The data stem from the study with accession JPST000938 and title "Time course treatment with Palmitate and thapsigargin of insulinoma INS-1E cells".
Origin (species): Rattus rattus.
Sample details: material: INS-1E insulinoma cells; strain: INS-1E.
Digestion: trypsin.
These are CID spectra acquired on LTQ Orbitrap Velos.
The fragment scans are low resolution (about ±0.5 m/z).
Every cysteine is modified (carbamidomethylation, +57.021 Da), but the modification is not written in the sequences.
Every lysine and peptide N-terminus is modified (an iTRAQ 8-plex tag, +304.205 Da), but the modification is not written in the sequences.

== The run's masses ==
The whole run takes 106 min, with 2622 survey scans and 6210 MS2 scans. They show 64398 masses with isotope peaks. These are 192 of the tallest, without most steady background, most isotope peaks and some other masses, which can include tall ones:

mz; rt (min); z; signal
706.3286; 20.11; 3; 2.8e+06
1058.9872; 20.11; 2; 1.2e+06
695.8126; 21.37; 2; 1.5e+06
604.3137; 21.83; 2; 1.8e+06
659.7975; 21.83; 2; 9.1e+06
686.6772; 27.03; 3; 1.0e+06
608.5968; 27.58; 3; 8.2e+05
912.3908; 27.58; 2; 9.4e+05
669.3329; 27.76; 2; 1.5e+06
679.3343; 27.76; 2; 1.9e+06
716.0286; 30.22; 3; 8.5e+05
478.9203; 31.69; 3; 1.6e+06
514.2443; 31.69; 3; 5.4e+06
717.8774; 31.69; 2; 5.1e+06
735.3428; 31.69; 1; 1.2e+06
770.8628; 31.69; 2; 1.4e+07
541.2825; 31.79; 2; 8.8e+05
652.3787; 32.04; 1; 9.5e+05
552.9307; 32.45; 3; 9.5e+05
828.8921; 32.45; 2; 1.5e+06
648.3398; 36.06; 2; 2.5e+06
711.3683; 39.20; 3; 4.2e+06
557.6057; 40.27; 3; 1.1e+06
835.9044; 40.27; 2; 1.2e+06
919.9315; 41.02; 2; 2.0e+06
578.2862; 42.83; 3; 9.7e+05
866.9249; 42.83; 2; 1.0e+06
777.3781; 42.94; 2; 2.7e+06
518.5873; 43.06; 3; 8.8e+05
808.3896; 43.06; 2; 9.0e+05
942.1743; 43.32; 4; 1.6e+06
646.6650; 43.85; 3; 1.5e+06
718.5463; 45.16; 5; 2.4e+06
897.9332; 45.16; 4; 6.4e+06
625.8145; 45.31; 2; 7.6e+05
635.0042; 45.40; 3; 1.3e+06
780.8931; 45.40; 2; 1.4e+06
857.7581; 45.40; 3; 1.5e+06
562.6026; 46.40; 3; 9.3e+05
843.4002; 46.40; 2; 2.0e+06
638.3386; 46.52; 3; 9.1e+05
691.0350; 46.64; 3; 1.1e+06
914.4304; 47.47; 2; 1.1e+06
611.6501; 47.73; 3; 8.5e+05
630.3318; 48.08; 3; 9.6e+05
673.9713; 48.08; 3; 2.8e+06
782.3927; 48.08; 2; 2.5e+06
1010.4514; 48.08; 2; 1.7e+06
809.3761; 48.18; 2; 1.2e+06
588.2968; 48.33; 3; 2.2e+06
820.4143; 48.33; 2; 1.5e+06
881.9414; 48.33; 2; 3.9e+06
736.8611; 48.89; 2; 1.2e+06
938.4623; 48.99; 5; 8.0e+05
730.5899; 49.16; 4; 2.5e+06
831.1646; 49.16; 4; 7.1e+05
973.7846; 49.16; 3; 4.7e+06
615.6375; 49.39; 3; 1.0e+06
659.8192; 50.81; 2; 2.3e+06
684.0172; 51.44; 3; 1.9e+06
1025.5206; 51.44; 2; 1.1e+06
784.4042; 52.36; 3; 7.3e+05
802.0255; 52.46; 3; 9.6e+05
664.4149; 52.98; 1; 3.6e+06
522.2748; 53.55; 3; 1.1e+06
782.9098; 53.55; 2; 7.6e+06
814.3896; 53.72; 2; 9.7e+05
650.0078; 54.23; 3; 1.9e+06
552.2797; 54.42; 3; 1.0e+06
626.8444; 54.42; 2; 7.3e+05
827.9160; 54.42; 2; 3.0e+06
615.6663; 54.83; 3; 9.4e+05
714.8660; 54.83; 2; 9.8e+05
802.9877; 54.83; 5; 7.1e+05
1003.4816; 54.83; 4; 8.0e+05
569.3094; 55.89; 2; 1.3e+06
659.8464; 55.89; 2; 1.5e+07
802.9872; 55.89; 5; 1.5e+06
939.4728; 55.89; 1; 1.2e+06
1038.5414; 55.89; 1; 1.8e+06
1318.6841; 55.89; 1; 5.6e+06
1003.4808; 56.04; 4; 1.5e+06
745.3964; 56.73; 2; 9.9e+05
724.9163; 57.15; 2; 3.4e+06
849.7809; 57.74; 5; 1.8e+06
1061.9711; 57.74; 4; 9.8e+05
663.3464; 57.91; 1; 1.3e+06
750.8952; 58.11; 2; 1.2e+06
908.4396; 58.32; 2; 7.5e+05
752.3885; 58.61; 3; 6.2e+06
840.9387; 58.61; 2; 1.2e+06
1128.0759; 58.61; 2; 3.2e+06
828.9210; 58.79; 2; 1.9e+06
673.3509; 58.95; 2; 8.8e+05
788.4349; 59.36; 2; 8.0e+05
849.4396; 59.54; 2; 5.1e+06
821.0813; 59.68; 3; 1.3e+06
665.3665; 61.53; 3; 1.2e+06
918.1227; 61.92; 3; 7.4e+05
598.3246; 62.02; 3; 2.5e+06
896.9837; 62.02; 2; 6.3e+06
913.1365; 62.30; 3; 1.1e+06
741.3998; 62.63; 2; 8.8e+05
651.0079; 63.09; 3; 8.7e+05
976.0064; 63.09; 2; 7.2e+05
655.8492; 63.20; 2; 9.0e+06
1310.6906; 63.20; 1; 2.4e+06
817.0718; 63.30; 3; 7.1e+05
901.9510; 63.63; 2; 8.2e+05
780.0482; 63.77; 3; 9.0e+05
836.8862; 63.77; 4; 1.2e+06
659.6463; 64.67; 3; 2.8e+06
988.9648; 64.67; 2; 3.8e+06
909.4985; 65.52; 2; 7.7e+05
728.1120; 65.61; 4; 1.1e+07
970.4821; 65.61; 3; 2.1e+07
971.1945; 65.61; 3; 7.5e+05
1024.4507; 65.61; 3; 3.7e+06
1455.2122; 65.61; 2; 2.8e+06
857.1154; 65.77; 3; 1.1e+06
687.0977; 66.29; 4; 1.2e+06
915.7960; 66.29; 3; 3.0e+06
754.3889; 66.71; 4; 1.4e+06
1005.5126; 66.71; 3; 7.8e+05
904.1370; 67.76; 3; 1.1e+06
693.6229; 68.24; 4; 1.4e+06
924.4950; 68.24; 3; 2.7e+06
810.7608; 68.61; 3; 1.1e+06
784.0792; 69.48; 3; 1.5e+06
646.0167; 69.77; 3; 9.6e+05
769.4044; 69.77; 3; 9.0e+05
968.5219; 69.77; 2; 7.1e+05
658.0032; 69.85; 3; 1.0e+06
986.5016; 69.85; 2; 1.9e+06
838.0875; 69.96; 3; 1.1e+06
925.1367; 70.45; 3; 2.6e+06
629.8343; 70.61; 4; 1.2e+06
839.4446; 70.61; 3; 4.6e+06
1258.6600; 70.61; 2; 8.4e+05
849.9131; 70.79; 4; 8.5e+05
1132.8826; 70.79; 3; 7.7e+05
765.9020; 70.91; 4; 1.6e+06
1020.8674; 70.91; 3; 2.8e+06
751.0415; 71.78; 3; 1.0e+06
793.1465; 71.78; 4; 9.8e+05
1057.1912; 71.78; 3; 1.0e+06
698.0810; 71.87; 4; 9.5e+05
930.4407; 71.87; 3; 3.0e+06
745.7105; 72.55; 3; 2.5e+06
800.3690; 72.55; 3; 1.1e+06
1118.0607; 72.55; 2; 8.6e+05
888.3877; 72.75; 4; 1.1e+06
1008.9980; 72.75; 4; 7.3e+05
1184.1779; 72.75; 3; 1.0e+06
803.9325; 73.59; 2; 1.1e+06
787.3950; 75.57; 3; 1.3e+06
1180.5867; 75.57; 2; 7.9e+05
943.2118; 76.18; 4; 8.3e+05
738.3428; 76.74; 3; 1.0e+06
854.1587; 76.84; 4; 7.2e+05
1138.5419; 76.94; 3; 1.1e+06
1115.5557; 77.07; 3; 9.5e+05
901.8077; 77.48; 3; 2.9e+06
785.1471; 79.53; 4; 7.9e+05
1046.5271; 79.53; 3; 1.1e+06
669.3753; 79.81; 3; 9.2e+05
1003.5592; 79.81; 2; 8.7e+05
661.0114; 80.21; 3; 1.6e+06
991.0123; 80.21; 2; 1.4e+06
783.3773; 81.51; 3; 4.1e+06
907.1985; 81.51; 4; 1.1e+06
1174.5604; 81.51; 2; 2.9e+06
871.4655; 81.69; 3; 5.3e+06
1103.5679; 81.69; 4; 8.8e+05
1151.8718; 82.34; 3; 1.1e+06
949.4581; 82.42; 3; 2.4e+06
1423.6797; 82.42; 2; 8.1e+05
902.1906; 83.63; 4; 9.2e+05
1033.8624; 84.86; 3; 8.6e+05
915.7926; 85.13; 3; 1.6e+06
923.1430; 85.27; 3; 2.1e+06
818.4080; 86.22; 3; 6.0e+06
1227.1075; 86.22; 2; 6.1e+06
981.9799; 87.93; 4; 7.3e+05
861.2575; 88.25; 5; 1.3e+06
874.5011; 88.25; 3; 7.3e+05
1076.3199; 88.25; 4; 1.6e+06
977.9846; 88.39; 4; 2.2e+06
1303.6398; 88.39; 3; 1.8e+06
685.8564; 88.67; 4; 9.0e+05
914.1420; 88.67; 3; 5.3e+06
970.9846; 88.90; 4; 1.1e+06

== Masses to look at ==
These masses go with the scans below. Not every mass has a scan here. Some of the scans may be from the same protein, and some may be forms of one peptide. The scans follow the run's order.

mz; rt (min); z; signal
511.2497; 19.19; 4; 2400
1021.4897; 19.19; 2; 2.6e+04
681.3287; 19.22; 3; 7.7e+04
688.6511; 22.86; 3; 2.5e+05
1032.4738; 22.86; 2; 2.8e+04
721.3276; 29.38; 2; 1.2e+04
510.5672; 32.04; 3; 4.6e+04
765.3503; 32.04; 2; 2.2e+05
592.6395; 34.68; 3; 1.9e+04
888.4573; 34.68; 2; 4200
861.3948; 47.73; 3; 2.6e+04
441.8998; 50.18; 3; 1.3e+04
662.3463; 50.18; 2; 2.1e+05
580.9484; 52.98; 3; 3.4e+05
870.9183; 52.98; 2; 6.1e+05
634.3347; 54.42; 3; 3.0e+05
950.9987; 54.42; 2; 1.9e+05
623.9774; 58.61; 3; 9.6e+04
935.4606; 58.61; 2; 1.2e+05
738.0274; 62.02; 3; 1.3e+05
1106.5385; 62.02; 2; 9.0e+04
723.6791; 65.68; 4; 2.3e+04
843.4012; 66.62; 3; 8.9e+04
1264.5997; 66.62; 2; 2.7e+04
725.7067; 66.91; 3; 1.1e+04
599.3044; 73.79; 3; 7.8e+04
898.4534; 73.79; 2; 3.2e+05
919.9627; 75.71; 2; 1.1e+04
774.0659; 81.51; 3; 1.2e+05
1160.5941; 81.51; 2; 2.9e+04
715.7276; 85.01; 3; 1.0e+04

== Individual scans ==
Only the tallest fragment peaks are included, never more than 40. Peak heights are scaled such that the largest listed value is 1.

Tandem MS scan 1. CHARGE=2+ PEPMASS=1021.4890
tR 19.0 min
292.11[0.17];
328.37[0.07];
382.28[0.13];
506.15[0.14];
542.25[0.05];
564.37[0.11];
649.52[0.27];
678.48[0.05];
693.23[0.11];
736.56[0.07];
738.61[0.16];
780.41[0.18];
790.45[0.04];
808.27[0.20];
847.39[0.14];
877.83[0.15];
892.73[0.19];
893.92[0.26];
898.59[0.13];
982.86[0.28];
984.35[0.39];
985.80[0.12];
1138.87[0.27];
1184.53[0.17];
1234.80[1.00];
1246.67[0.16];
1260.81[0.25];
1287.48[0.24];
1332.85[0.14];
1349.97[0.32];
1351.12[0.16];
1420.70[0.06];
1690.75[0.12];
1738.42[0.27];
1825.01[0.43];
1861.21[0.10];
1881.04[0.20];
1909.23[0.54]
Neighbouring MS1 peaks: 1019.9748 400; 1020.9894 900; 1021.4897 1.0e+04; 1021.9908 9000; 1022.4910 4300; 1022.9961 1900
Marked peaks:
  564.37 y5
  693.23 y6
  808.27 y7
  893.92 b2
  1234.80 b5
  1349.97 b6
  1909.23 b11
  790.45 y7-H2O
  1332.85 b6-NH3
  1881.04 a11
  1351.12 b6 M+1
Candidates, best first:
1. KREPDDEGEEDD [90%]

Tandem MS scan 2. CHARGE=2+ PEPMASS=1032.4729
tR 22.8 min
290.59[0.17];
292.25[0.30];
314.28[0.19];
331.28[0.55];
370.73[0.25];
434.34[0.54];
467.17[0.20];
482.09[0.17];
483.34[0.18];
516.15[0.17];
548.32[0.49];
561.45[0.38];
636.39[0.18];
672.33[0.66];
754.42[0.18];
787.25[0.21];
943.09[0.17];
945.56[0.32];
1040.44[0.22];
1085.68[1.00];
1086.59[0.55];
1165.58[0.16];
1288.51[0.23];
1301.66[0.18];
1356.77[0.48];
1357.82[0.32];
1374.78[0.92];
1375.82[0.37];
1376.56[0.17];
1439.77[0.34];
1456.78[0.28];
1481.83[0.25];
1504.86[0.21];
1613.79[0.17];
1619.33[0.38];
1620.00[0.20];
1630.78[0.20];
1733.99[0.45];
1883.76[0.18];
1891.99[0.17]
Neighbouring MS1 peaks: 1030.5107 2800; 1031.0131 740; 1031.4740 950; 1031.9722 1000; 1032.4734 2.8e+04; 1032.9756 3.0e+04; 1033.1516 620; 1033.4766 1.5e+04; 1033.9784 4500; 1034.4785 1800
Marked peaks:
  331.28 y2
  561.45 y4
  1630.78 y14
  434.34 b1
  548.32 b2
  1085.68 b7
  1374.78 b10
  1733.99 b13
  945.56 b14 2+
  314.28 y2-NH3
  1613.79 y14-NH3
  1356.77 b10-H2O
  1086.59 b7 M+1
  1357.82 b10-H2O M+1
  1375.82 b10 M+1
Candidates, best first:
1. ENPPVEDSSDEDDRR [99%]

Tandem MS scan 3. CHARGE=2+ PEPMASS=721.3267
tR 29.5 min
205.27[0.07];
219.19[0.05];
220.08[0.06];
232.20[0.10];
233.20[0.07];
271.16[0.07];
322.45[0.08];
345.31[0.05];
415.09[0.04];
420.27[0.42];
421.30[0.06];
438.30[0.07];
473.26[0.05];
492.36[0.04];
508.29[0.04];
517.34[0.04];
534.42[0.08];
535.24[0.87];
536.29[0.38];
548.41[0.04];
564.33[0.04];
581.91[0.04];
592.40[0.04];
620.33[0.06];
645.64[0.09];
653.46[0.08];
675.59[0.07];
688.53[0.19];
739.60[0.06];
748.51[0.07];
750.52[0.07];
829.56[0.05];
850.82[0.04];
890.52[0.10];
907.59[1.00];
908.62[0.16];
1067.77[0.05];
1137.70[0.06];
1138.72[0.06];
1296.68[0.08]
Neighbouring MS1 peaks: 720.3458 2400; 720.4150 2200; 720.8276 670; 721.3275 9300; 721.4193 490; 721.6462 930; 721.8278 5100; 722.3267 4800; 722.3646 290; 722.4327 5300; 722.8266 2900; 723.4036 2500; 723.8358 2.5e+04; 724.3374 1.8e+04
Marked peaks: no assignments
Candidates, best first: unknown

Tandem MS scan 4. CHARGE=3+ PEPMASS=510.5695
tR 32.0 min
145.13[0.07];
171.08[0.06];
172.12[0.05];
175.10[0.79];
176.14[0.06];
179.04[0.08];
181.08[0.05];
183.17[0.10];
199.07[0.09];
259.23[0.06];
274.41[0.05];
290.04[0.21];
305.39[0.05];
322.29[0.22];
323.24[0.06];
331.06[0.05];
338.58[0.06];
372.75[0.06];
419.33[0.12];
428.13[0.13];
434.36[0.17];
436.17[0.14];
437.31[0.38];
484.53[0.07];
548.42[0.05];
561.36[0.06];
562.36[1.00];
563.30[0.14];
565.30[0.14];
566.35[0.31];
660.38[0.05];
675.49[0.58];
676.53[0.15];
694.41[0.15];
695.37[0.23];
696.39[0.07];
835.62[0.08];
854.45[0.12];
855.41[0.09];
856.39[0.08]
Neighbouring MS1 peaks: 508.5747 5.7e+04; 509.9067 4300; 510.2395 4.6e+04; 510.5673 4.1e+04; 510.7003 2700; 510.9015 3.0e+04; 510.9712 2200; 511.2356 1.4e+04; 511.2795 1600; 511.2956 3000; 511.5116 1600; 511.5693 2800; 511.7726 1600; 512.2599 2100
Marked peaks:
  175.10 y1
  322.29 y2
  436.17 y3
  565.30 y4
  694.41 y5
  854.45 y6
  428.13 y6 2+
  484.53 y7 2+
  434.36 b1
  562.36 b3
  675.49 b4
  835.62 b5
  563.30 b3 M+1
  676.53 b4 M+1
Candidates, best first:
1. EGALCEENM(+15.99)R as its M+1 isotope [50%]
2. EGALCEEN(+0.98)M(+15.99)R [35%]
3. something else [15%]
Deamidation and a 13C precursor both add about 1 Da.

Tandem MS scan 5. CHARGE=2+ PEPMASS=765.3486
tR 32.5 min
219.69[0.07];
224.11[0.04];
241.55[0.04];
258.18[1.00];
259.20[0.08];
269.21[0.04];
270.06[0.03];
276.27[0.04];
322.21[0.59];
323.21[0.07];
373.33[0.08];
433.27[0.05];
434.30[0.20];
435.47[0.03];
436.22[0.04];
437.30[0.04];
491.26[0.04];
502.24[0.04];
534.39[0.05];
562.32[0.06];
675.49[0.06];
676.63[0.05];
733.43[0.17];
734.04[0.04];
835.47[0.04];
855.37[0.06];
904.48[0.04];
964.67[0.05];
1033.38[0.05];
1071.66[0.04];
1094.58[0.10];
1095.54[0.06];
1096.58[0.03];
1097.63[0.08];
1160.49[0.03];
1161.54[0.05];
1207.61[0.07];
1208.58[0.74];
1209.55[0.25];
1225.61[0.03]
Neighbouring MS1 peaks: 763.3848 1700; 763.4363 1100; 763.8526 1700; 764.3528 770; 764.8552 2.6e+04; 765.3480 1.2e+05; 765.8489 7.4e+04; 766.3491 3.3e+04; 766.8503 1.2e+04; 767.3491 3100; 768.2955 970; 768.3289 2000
Marked peaks:
  322.21 y2
  437.30 y3
  855.37 y6
  434.30 b1
  491.26 b2
  562.32 b3
  675.49 b4
  835.47 b5
  1208.58 b8
  534.39 a3
  435.47 b1 M+1
  1209.55 b8 M+1
Candidates, best first:
1. EGALCEEN(+0.98)M(+15.99)R [99%]

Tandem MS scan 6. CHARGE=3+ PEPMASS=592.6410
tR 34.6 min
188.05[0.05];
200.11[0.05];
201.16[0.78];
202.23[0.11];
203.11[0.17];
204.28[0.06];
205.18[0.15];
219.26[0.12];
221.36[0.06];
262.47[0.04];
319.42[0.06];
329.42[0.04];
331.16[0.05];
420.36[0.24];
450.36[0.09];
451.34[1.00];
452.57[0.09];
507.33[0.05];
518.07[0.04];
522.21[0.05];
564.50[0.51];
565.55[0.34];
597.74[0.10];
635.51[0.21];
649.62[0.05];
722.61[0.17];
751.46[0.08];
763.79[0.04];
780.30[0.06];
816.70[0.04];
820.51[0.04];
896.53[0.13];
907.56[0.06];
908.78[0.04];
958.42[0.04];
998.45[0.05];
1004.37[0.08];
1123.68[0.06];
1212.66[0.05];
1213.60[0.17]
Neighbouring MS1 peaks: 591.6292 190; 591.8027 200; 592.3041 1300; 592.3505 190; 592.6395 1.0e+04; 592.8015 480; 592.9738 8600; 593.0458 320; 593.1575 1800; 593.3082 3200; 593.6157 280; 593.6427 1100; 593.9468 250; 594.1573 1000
Marked peaks:
  451.34 y1
  564.50 y2
  635.51 y3
  722.61 y4
  420.36 b1
  507.33 b2
  751.46 b4
  1212.66 b9
  820.51 b5-H2O
  597.74 b9-H2O 2+
Candidates, best first:
1. DSDESDTSALK [99%]

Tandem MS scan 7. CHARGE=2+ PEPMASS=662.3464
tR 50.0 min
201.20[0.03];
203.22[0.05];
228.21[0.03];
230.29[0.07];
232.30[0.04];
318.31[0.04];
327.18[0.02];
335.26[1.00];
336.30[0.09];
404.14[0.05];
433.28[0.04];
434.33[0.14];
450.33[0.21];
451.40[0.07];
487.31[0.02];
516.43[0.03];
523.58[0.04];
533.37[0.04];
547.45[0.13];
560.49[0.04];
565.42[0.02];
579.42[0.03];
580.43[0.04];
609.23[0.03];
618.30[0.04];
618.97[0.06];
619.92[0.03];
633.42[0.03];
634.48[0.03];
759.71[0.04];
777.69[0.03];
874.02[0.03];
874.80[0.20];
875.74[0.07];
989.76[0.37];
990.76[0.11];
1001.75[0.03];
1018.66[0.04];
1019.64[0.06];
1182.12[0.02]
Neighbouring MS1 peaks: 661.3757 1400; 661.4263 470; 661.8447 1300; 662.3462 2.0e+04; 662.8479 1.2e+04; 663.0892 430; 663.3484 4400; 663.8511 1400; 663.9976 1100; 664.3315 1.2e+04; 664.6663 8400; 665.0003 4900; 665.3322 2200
Marked peaks:
  335.26 y2
  450.33 y3
  565.42 y4
  434.33 b1
  547.45 b2
  759.71 b4
  874.80 b5
  989.76 b6
  318.31 y2-NH3
  433.28 y3-NH3
  451.40 y3 M+1
  875.74 b5 M+1
  990.76 b6 M+1
Candidates, best first:
1. ELVLDN(+0.98)CR [98%]

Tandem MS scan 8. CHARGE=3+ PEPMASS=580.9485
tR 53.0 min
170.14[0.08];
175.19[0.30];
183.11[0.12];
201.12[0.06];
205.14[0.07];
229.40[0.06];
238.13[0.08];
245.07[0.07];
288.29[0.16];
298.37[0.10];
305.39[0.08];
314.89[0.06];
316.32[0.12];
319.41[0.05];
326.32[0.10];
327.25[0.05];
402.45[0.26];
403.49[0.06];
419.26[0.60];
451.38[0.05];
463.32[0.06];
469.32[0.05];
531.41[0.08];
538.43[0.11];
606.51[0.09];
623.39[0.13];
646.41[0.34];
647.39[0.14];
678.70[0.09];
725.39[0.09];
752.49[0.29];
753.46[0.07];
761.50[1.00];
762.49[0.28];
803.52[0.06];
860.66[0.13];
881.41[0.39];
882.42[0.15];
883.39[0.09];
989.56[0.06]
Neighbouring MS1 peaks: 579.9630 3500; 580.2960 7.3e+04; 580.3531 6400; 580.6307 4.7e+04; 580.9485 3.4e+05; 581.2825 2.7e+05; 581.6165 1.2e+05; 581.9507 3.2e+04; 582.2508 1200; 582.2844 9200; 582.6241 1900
Marked peaks:
  175.19 y1
  288.29 y2
  402.45 y3
  531.41 y4
  646.41 y5
  761.50 y6
  989.56 y8
  419.26 b1
  623.39 b3
  752.49 b4
  881.41 b5
  538.43 a2
  403.49 y3 M+1
  647.39 y5 M+1
  753.46 b4 M+1
  762.49 y6 M+1
  882.42 b5 M+1
Candidates, best first:
1. NFGEEVDDENLR [99%]

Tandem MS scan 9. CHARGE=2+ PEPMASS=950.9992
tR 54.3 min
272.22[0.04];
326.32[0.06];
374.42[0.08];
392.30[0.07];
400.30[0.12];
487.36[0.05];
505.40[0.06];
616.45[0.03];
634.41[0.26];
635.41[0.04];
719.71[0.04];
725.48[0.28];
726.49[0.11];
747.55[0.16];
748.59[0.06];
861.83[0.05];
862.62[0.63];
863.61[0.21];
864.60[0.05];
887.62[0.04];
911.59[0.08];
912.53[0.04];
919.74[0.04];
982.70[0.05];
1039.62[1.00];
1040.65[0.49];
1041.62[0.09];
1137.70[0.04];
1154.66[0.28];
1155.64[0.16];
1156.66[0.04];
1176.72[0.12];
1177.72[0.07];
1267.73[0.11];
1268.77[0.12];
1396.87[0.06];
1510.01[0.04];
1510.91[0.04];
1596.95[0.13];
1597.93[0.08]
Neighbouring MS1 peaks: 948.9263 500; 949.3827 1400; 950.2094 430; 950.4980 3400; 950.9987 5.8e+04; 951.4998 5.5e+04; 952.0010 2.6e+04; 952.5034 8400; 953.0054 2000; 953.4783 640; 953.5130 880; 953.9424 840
Marked peaks:
  272.22 y2
  400.30 y4
  725.48 y7
  911.59 y9
  982.70 y10
  1039.62 y11
  1154.66 y12
  1267.73 y13
  1396.87 y14
  1510.01 y15
  392.30 b1
  505.40 b2
  747.55 b4
  862.62 b5
  919.74 b6
  1176.72 b9
  326.32 y3-NH3
  1137.70 y12-NH3
  487.36 b2-H2O
  616.45 b3-H2O
  719.71 a4
  634.41 b3 or y13 2+
  726.49 y7 M+1
  748.59 b4 M+1
  863.61 b5 M+1
  912.53 y9 M+1
  1040.65 y11 M+1
  1155.64 y12 M+1
  1177.72 b9 M+1
  1510.91 y15 M+1
Candidates, best first:
1. SLELN(+0.98)GAGEPVEGAPR [99%]

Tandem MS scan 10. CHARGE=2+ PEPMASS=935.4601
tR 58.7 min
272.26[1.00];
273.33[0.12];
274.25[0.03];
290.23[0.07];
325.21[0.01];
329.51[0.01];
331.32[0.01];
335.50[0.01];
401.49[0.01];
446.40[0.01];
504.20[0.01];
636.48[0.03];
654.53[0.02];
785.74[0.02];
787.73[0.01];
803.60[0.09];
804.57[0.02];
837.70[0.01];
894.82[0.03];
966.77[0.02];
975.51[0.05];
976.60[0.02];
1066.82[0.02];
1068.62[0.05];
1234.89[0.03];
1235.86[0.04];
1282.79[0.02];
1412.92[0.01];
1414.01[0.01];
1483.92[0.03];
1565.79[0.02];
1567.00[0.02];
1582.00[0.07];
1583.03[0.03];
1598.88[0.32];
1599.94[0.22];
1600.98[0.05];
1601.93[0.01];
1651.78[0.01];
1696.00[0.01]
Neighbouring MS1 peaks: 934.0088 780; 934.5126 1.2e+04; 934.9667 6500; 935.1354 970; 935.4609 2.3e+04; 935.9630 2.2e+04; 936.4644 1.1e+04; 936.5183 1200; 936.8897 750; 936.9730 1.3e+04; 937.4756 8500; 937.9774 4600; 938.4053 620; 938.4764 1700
Marked peaks:
  272.26 y2
  1234.89 y11
  636.48 b3
  1412.92 b10
  1483.92 b11
  1598.88 b12
  1696.00 b13
  1582.00 b12-NH3
  1414.01 b10 M+1
  1583.03 b12-NH3 M+1
  1599.94 b12 M+1
Candidates, best first:
1. ESDSNEFSVIADPR [98%]

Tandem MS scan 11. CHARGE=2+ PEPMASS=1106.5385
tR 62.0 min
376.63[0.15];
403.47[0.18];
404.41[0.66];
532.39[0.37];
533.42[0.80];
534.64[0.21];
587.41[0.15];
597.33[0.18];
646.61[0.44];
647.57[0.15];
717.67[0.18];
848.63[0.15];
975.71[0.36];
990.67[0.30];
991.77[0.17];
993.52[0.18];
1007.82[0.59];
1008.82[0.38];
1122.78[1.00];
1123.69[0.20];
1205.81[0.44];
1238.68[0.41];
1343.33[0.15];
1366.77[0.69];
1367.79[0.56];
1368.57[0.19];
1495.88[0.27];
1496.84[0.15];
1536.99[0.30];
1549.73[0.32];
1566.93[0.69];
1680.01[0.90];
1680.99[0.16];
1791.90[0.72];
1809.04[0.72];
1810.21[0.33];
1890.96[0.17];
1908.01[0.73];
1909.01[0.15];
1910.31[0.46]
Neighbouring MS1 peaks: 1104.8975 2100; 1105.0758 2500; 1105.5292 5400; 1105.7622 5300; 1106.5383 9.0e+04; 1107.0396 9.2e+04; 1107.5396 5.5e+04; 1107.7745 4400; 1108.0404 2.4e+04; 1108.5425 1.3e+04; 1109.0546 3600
Marked peaks:
  1007.82 y9
  1122.78 y10
  1366.77 y12
  1495.88 y13
  1566.93 y14
  1680.01 y15
  1809.04 y16
  404.41 b1
  533.42 b2
  717.67 b4
  975.71 b6
  1205.81 b8
  990.67 y9-NH3
  376.63 a1
  646.61 y6 or b3
  991.77 y9-NH3 M+1
  1008.82 y9 M+1
  1123.69 y10 M+1
  1367.79 y12 M+1
  1496.84 y13 M+1
  1680.99 y15 M+1
  1810.21 y16 M+1
Candidates, best first:
1. VELAEEDDCSNSSLALR [99%]

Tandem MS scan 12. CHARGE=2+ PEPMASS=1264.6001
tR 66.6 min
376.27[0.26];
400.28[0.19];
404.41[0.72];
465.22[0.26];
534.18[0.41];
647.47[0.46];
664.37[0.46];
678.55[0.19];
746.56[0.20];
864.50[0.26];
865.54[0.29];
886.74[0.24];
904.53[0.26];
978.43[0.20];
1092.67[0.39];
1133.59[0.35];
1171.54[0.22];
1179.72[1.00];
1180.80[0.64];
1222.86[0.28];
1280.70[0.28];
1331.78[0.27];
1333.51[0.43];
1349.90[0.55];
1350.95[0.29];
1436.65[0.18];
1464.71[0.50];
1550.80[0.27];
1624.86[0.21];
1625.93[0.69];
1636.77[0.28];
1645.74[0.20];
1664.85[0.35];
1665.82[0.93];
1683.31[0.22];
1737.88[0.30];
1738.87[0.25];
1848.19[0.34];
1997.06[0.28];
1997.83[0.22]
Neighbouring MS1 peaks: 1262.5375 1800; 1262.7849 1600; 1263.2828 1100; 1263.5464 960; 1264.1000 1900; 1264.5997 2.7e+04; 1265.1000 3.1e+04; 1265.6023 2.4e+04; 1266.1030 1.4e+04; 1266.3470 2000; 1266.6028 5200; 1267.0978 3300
Marked peaks:
  664.37 y5
  864.50 y7
  1092.67 y9
  1349.90 y11
  1464.71 y12
  1624.86 y13
  1737.88 y14
  404.41 b1
  647.47 b3
  904.53 b6
  1179.72 b8
  1436.65 b10
  1664.85 b12
  400.28 y3-NH3
  1331.78 y11-H2O
  376.27 a1
  1997.06 a15
  1180.80 b8 M+1
  1350.95 y11 M+1
  1738.87 y14 M+1
Candidates, best first:
1. VENGSLCDQEIDSICSIER [99%]

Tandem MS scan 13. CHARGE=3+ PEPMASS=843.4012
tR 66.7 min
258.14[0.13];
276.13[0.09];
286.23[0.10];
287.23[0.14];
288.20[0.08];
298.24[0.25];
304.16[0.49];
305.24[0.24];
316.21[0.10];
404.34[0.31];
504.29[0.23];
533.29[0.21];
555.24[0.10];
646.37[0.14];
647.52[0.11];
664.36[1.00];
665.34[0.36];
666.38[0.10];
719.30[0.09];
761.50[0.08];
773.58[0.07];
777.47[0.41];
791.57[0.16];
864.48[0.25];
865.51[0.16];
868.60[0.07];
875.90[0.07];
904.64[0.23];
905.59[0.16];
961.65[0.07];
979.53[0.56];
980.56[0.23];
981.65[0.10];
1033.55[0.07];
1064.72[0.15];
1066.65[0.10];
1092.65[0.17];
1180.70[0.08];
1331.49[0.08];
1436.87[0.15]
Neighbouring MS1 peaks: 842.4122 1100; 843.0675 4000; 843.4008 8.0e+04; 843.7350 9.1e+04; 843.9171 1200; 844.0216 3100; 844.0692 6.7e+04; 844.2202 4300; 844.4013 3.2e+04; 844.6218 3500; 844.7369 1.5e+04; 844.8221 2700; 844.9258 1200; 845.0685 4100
The same neutral mass as scan 12, in a different charge state and at about the same time. Shared peaks include scan 12's b1, b6, b10, y5, y7 and y9.
Marked peaks:
  304.16 y2
  504.29 y4
  664.36 y5
  777.47 y6
  864.48 y7
  979.53 y8
  1092.65 y9
  404.34 b1
  533.29 b2
  791.57 b5
  904.64 b6
  1064.72 b7
  1436.87 b10
  719.30 b10 2+
  286.23 y2-H2O
  287.23 y2-NH3
  646.37 y5-H2O
  961.65 y8-H2O
  773.58 b5-H2O
  665.34 y5 M+1
  865.51 y7 M+1
  905.59 b6 M+1
  980.56 y8 M+1
Candidates, best first:
1. VENGSLCDQEIDSICSIER [99%]

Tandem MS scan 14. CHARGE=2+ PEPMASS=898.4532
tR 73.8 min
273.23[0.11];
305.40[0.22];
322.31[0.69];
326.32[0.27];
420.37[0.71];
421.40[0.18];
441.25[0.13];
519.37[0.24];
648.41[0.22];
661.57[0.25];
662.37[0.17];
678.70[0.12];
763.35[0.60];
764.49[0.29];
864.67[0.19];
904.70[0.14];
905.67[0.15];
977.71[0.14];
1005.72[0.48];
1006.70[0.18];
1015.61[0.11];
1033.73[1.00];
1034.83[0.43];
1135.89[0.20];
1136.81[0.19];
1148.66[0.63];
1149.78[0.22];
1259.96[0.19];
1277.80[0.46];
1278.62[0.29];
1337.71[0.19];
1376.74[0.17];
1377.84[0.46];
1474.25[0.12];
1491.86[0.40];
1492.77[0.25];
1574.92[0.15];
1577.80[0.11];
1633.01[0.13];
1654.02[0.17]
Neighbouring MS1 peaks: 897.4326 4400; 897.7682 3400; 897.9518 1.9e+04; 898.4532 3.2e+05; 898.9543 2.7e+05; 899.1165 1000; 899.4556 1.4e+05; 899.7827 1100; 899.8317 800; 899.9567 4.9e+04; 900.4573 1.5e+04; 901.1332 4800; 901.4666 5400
Marked peaks:
  678.70 y5
  904.70 y7
  1033.73 y8
  1148.66 y9
  1277.80 y10
  1376.74 y11
  420.37 b1
  519.37 b2
  648.41 b3
  763.35 b4
  1005.72 b6
  1015.61 y8-H2O
  864.67 a5
  421.40 b1 M+1
  764.49 b4 M+1
  1006.70 b6 M+1
  1034.83 y8 M+1
  1149.78 y9 M+1
  1278.62 y10 M+1
Candidates, best first:
1. DVEDEILW(+31.99)VGER [85%]
2. something else [15%]

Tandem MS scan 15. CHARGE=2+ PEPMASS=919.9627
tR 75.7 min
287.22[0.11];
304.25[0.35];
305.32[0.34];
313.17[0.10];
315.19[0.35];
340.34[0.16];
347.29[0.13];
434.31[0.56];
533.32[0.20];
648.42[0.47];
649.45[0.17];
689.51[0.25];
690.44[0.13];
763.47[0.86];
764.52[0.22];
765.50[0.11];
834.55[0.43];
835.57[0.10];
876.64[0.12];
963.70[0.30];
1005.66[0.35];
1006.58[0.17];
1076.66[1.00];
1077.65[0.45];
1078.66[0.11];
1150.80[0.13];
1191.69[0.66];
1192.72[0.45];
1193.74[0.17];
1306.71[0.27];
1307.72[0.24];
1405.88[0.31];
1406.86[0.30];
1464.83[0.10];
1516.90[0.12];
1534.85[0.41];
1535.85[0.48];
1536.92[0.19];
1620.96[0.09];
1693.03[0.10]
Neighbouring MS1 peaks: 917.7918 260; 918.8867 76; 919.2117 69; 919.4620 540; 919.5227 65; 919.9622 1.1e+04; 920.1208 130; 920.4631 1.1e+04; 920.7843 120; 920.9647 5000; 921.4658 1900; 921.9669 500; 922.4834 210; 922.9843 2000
Marked peaks:
  304.25 y2
  834.55 y6
  963.70 y7
  1076.66 y8
  1191.69 y9
  1306.71 y10
  1405.88 y11
  434.31 b1
  533.32 b2
  648.42 b3
  763.47 b4
  876.64 b5
  1005.66 b6
  1464.83 b9
  1535.85 b10
  287.22 y2-NH3
  689.51 y5-NH3
  649.45 b3 M+1
  690.44 y5-NH3 M+1
  764.52 b4 M+1
  835.57 y6 M+1
  1006.58 b6 M+1
  1077.65 y8 M+1
  1192.72 y9 M+1
  1307.72 y10 M+1
  1406.86 y11 M+1
  1536.92 b10 M+1
Candidates, best first:
1. EVDDLEQW(+31.99)IAER [85%]
2. something else [15%]

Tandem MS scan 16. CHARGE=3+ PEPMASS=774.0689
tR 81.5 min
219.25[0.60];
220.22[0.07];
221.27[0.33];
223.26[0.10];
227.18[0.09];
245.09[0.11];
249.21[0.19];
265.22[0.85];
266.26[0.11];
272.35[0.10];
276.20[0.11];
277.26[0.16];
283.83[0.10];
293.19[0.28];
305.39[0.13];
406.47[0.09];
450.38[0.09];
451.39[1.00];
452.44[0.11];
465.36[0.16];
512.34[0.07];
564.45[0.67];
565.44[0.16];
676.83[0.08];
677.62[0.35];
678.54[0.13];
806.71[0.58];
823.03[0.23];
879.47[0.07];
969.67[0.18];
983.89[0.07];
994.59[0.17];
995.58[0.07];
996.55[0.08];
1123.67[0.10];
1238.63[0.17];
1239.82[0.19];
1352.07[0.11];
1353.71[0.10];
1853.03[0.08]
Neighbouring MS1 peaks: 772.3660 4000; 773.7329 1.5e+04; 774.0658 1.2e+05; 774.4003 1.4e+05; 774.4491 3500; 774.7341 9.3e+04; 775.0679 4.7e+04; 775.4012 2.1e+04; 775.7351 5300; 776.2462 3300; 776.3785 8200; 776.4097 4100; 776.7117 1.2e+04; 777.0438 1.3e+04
Marked peaks:
  451.39 y1
  564.45 y2
  677.62 y3
  806.71 y4
  969.67 y5
  465.36 b1
  994.59 b6
  1123.67 b7
  1238.63 b8
  452.44 y1 M+1
  565.44 y2 M+1
  678.54 y3 M+1
  995.58 b6 M+1
Candidates, best first:
1. CEGDEVEDLYELLK [99%]

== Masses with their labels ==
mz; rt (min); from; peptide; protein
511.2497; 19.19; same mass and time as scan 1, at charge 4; KREPDDEGEEDD; Anp32a (or a close relative)
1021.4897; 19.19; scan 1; KREPDDEGEEDD; Anp32a (or a close relative)
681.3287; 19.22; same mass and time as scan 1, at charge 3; KREPDDEGEEDD; Anp32a (or a close relative)
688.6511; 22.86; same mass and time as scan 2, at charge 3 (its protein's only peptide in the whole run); ENPPVEDSSDEDDRR; Stt3b (rests on one peptide)
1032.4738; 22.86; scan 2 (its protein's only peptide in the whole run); ENPPVEDSSDEDDRR; Stt3b (rests on one peptide)
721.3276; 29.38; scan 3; not assigned; -
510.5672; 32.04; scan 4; EGALCEENM(+15.99)R as its M+1 isotope (uncertain); Eef2
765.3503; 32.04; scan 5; EGALCEEN(+0.98)M(+15.99)R; Eef2
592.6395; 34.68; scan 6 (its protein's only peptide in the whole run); DSDESDTSALK; Dock11 (rests on one peptide)
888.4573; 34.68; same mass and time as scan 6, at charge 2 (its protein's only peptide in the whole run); DSDESDTSALK; Dock11 (rests on one peptide)
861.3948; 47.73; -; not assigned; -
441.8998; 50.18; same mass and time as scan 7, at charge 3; ELVLDN(+0.98)CR; Anp32a
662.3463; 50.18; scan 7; ELVLDN(+0.98)CR; Anp32a
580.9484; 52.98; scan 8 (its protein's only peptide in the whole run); NFGEEVDDENLR; Pabpc4 (rests on one peptide)
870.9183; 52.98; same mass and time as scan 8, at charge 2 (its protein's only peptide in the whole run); NFGEEVDDENLR; Pabpc4 (rests on one peptide)
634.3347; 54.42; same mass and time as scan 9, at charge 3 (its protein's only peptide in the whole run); SLELN(+0.98)GAGEPVEGAPR; Strn4 (rests on one peptide)
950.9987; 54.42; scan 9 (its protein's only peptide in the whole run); SLELN(+0.98)GAGEPVEGAPR; Strn4 (rests on one peptide)
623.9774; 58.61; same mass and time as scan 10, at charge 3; ESDSNEFSVIADPR; Hsp90b1
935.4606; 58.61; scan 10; ESDSNEFSVIADPR; Hsp90b1
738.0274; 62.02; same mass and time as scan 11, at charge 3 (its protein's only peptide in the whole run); VELAEEDDCSNSSLALR; Wnk3 (rests on one peptide)
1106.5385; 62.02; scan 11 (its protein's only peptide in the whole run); VELAEEDDCSNSSLALR; Wnk3 (rests on one peptide)
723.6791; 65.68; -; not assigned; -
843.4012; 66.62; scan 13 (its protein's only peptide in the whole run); VENGSLCDQEIDSICSIER; Pten (rests on one peptide)
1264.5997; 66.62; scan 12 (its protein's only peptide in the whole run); VENGSLCDQEIDSICSIER; Pten (rests on one peptide)
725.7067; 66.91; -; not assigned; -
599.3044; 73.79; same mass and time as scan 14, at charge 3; DVEDEILW(+31.99)VGER; Sptbn1
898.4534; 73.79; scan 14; DVEDEILW(+31.99)VGER; Sptbn1
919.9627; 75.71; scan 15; EVDDLEQW(+31.99)IAER; Sptbn1
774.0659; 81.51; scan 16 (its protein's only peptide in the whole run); CEGDEVEDLYELLK; Dph6 (rests on one peptide)
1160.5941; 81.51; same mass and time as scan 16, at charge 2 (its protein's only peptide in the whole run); CEGDEVEDLYELLK; Dph6 (rests on one peptide)
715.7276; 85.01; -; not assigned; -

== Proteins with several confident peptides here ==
- Scans 1 and 7: 2 peptides of Acidic leucine-rich nuclear phosphoprotein 32 family member A (Anp32a, P49911, Rattus norvegicus). These scans cover residues 21-28 and 236-247 of its 247 residues. 1 of the peptides could also come from a close relative.
- Scans 14 and 15: 2 peptides of Spectrin beta chain (Sptbn1, A6JQC5, Rattus norvegicus). These scans cover residues 1493-1504 and 1706-1717 of its 2363 residues.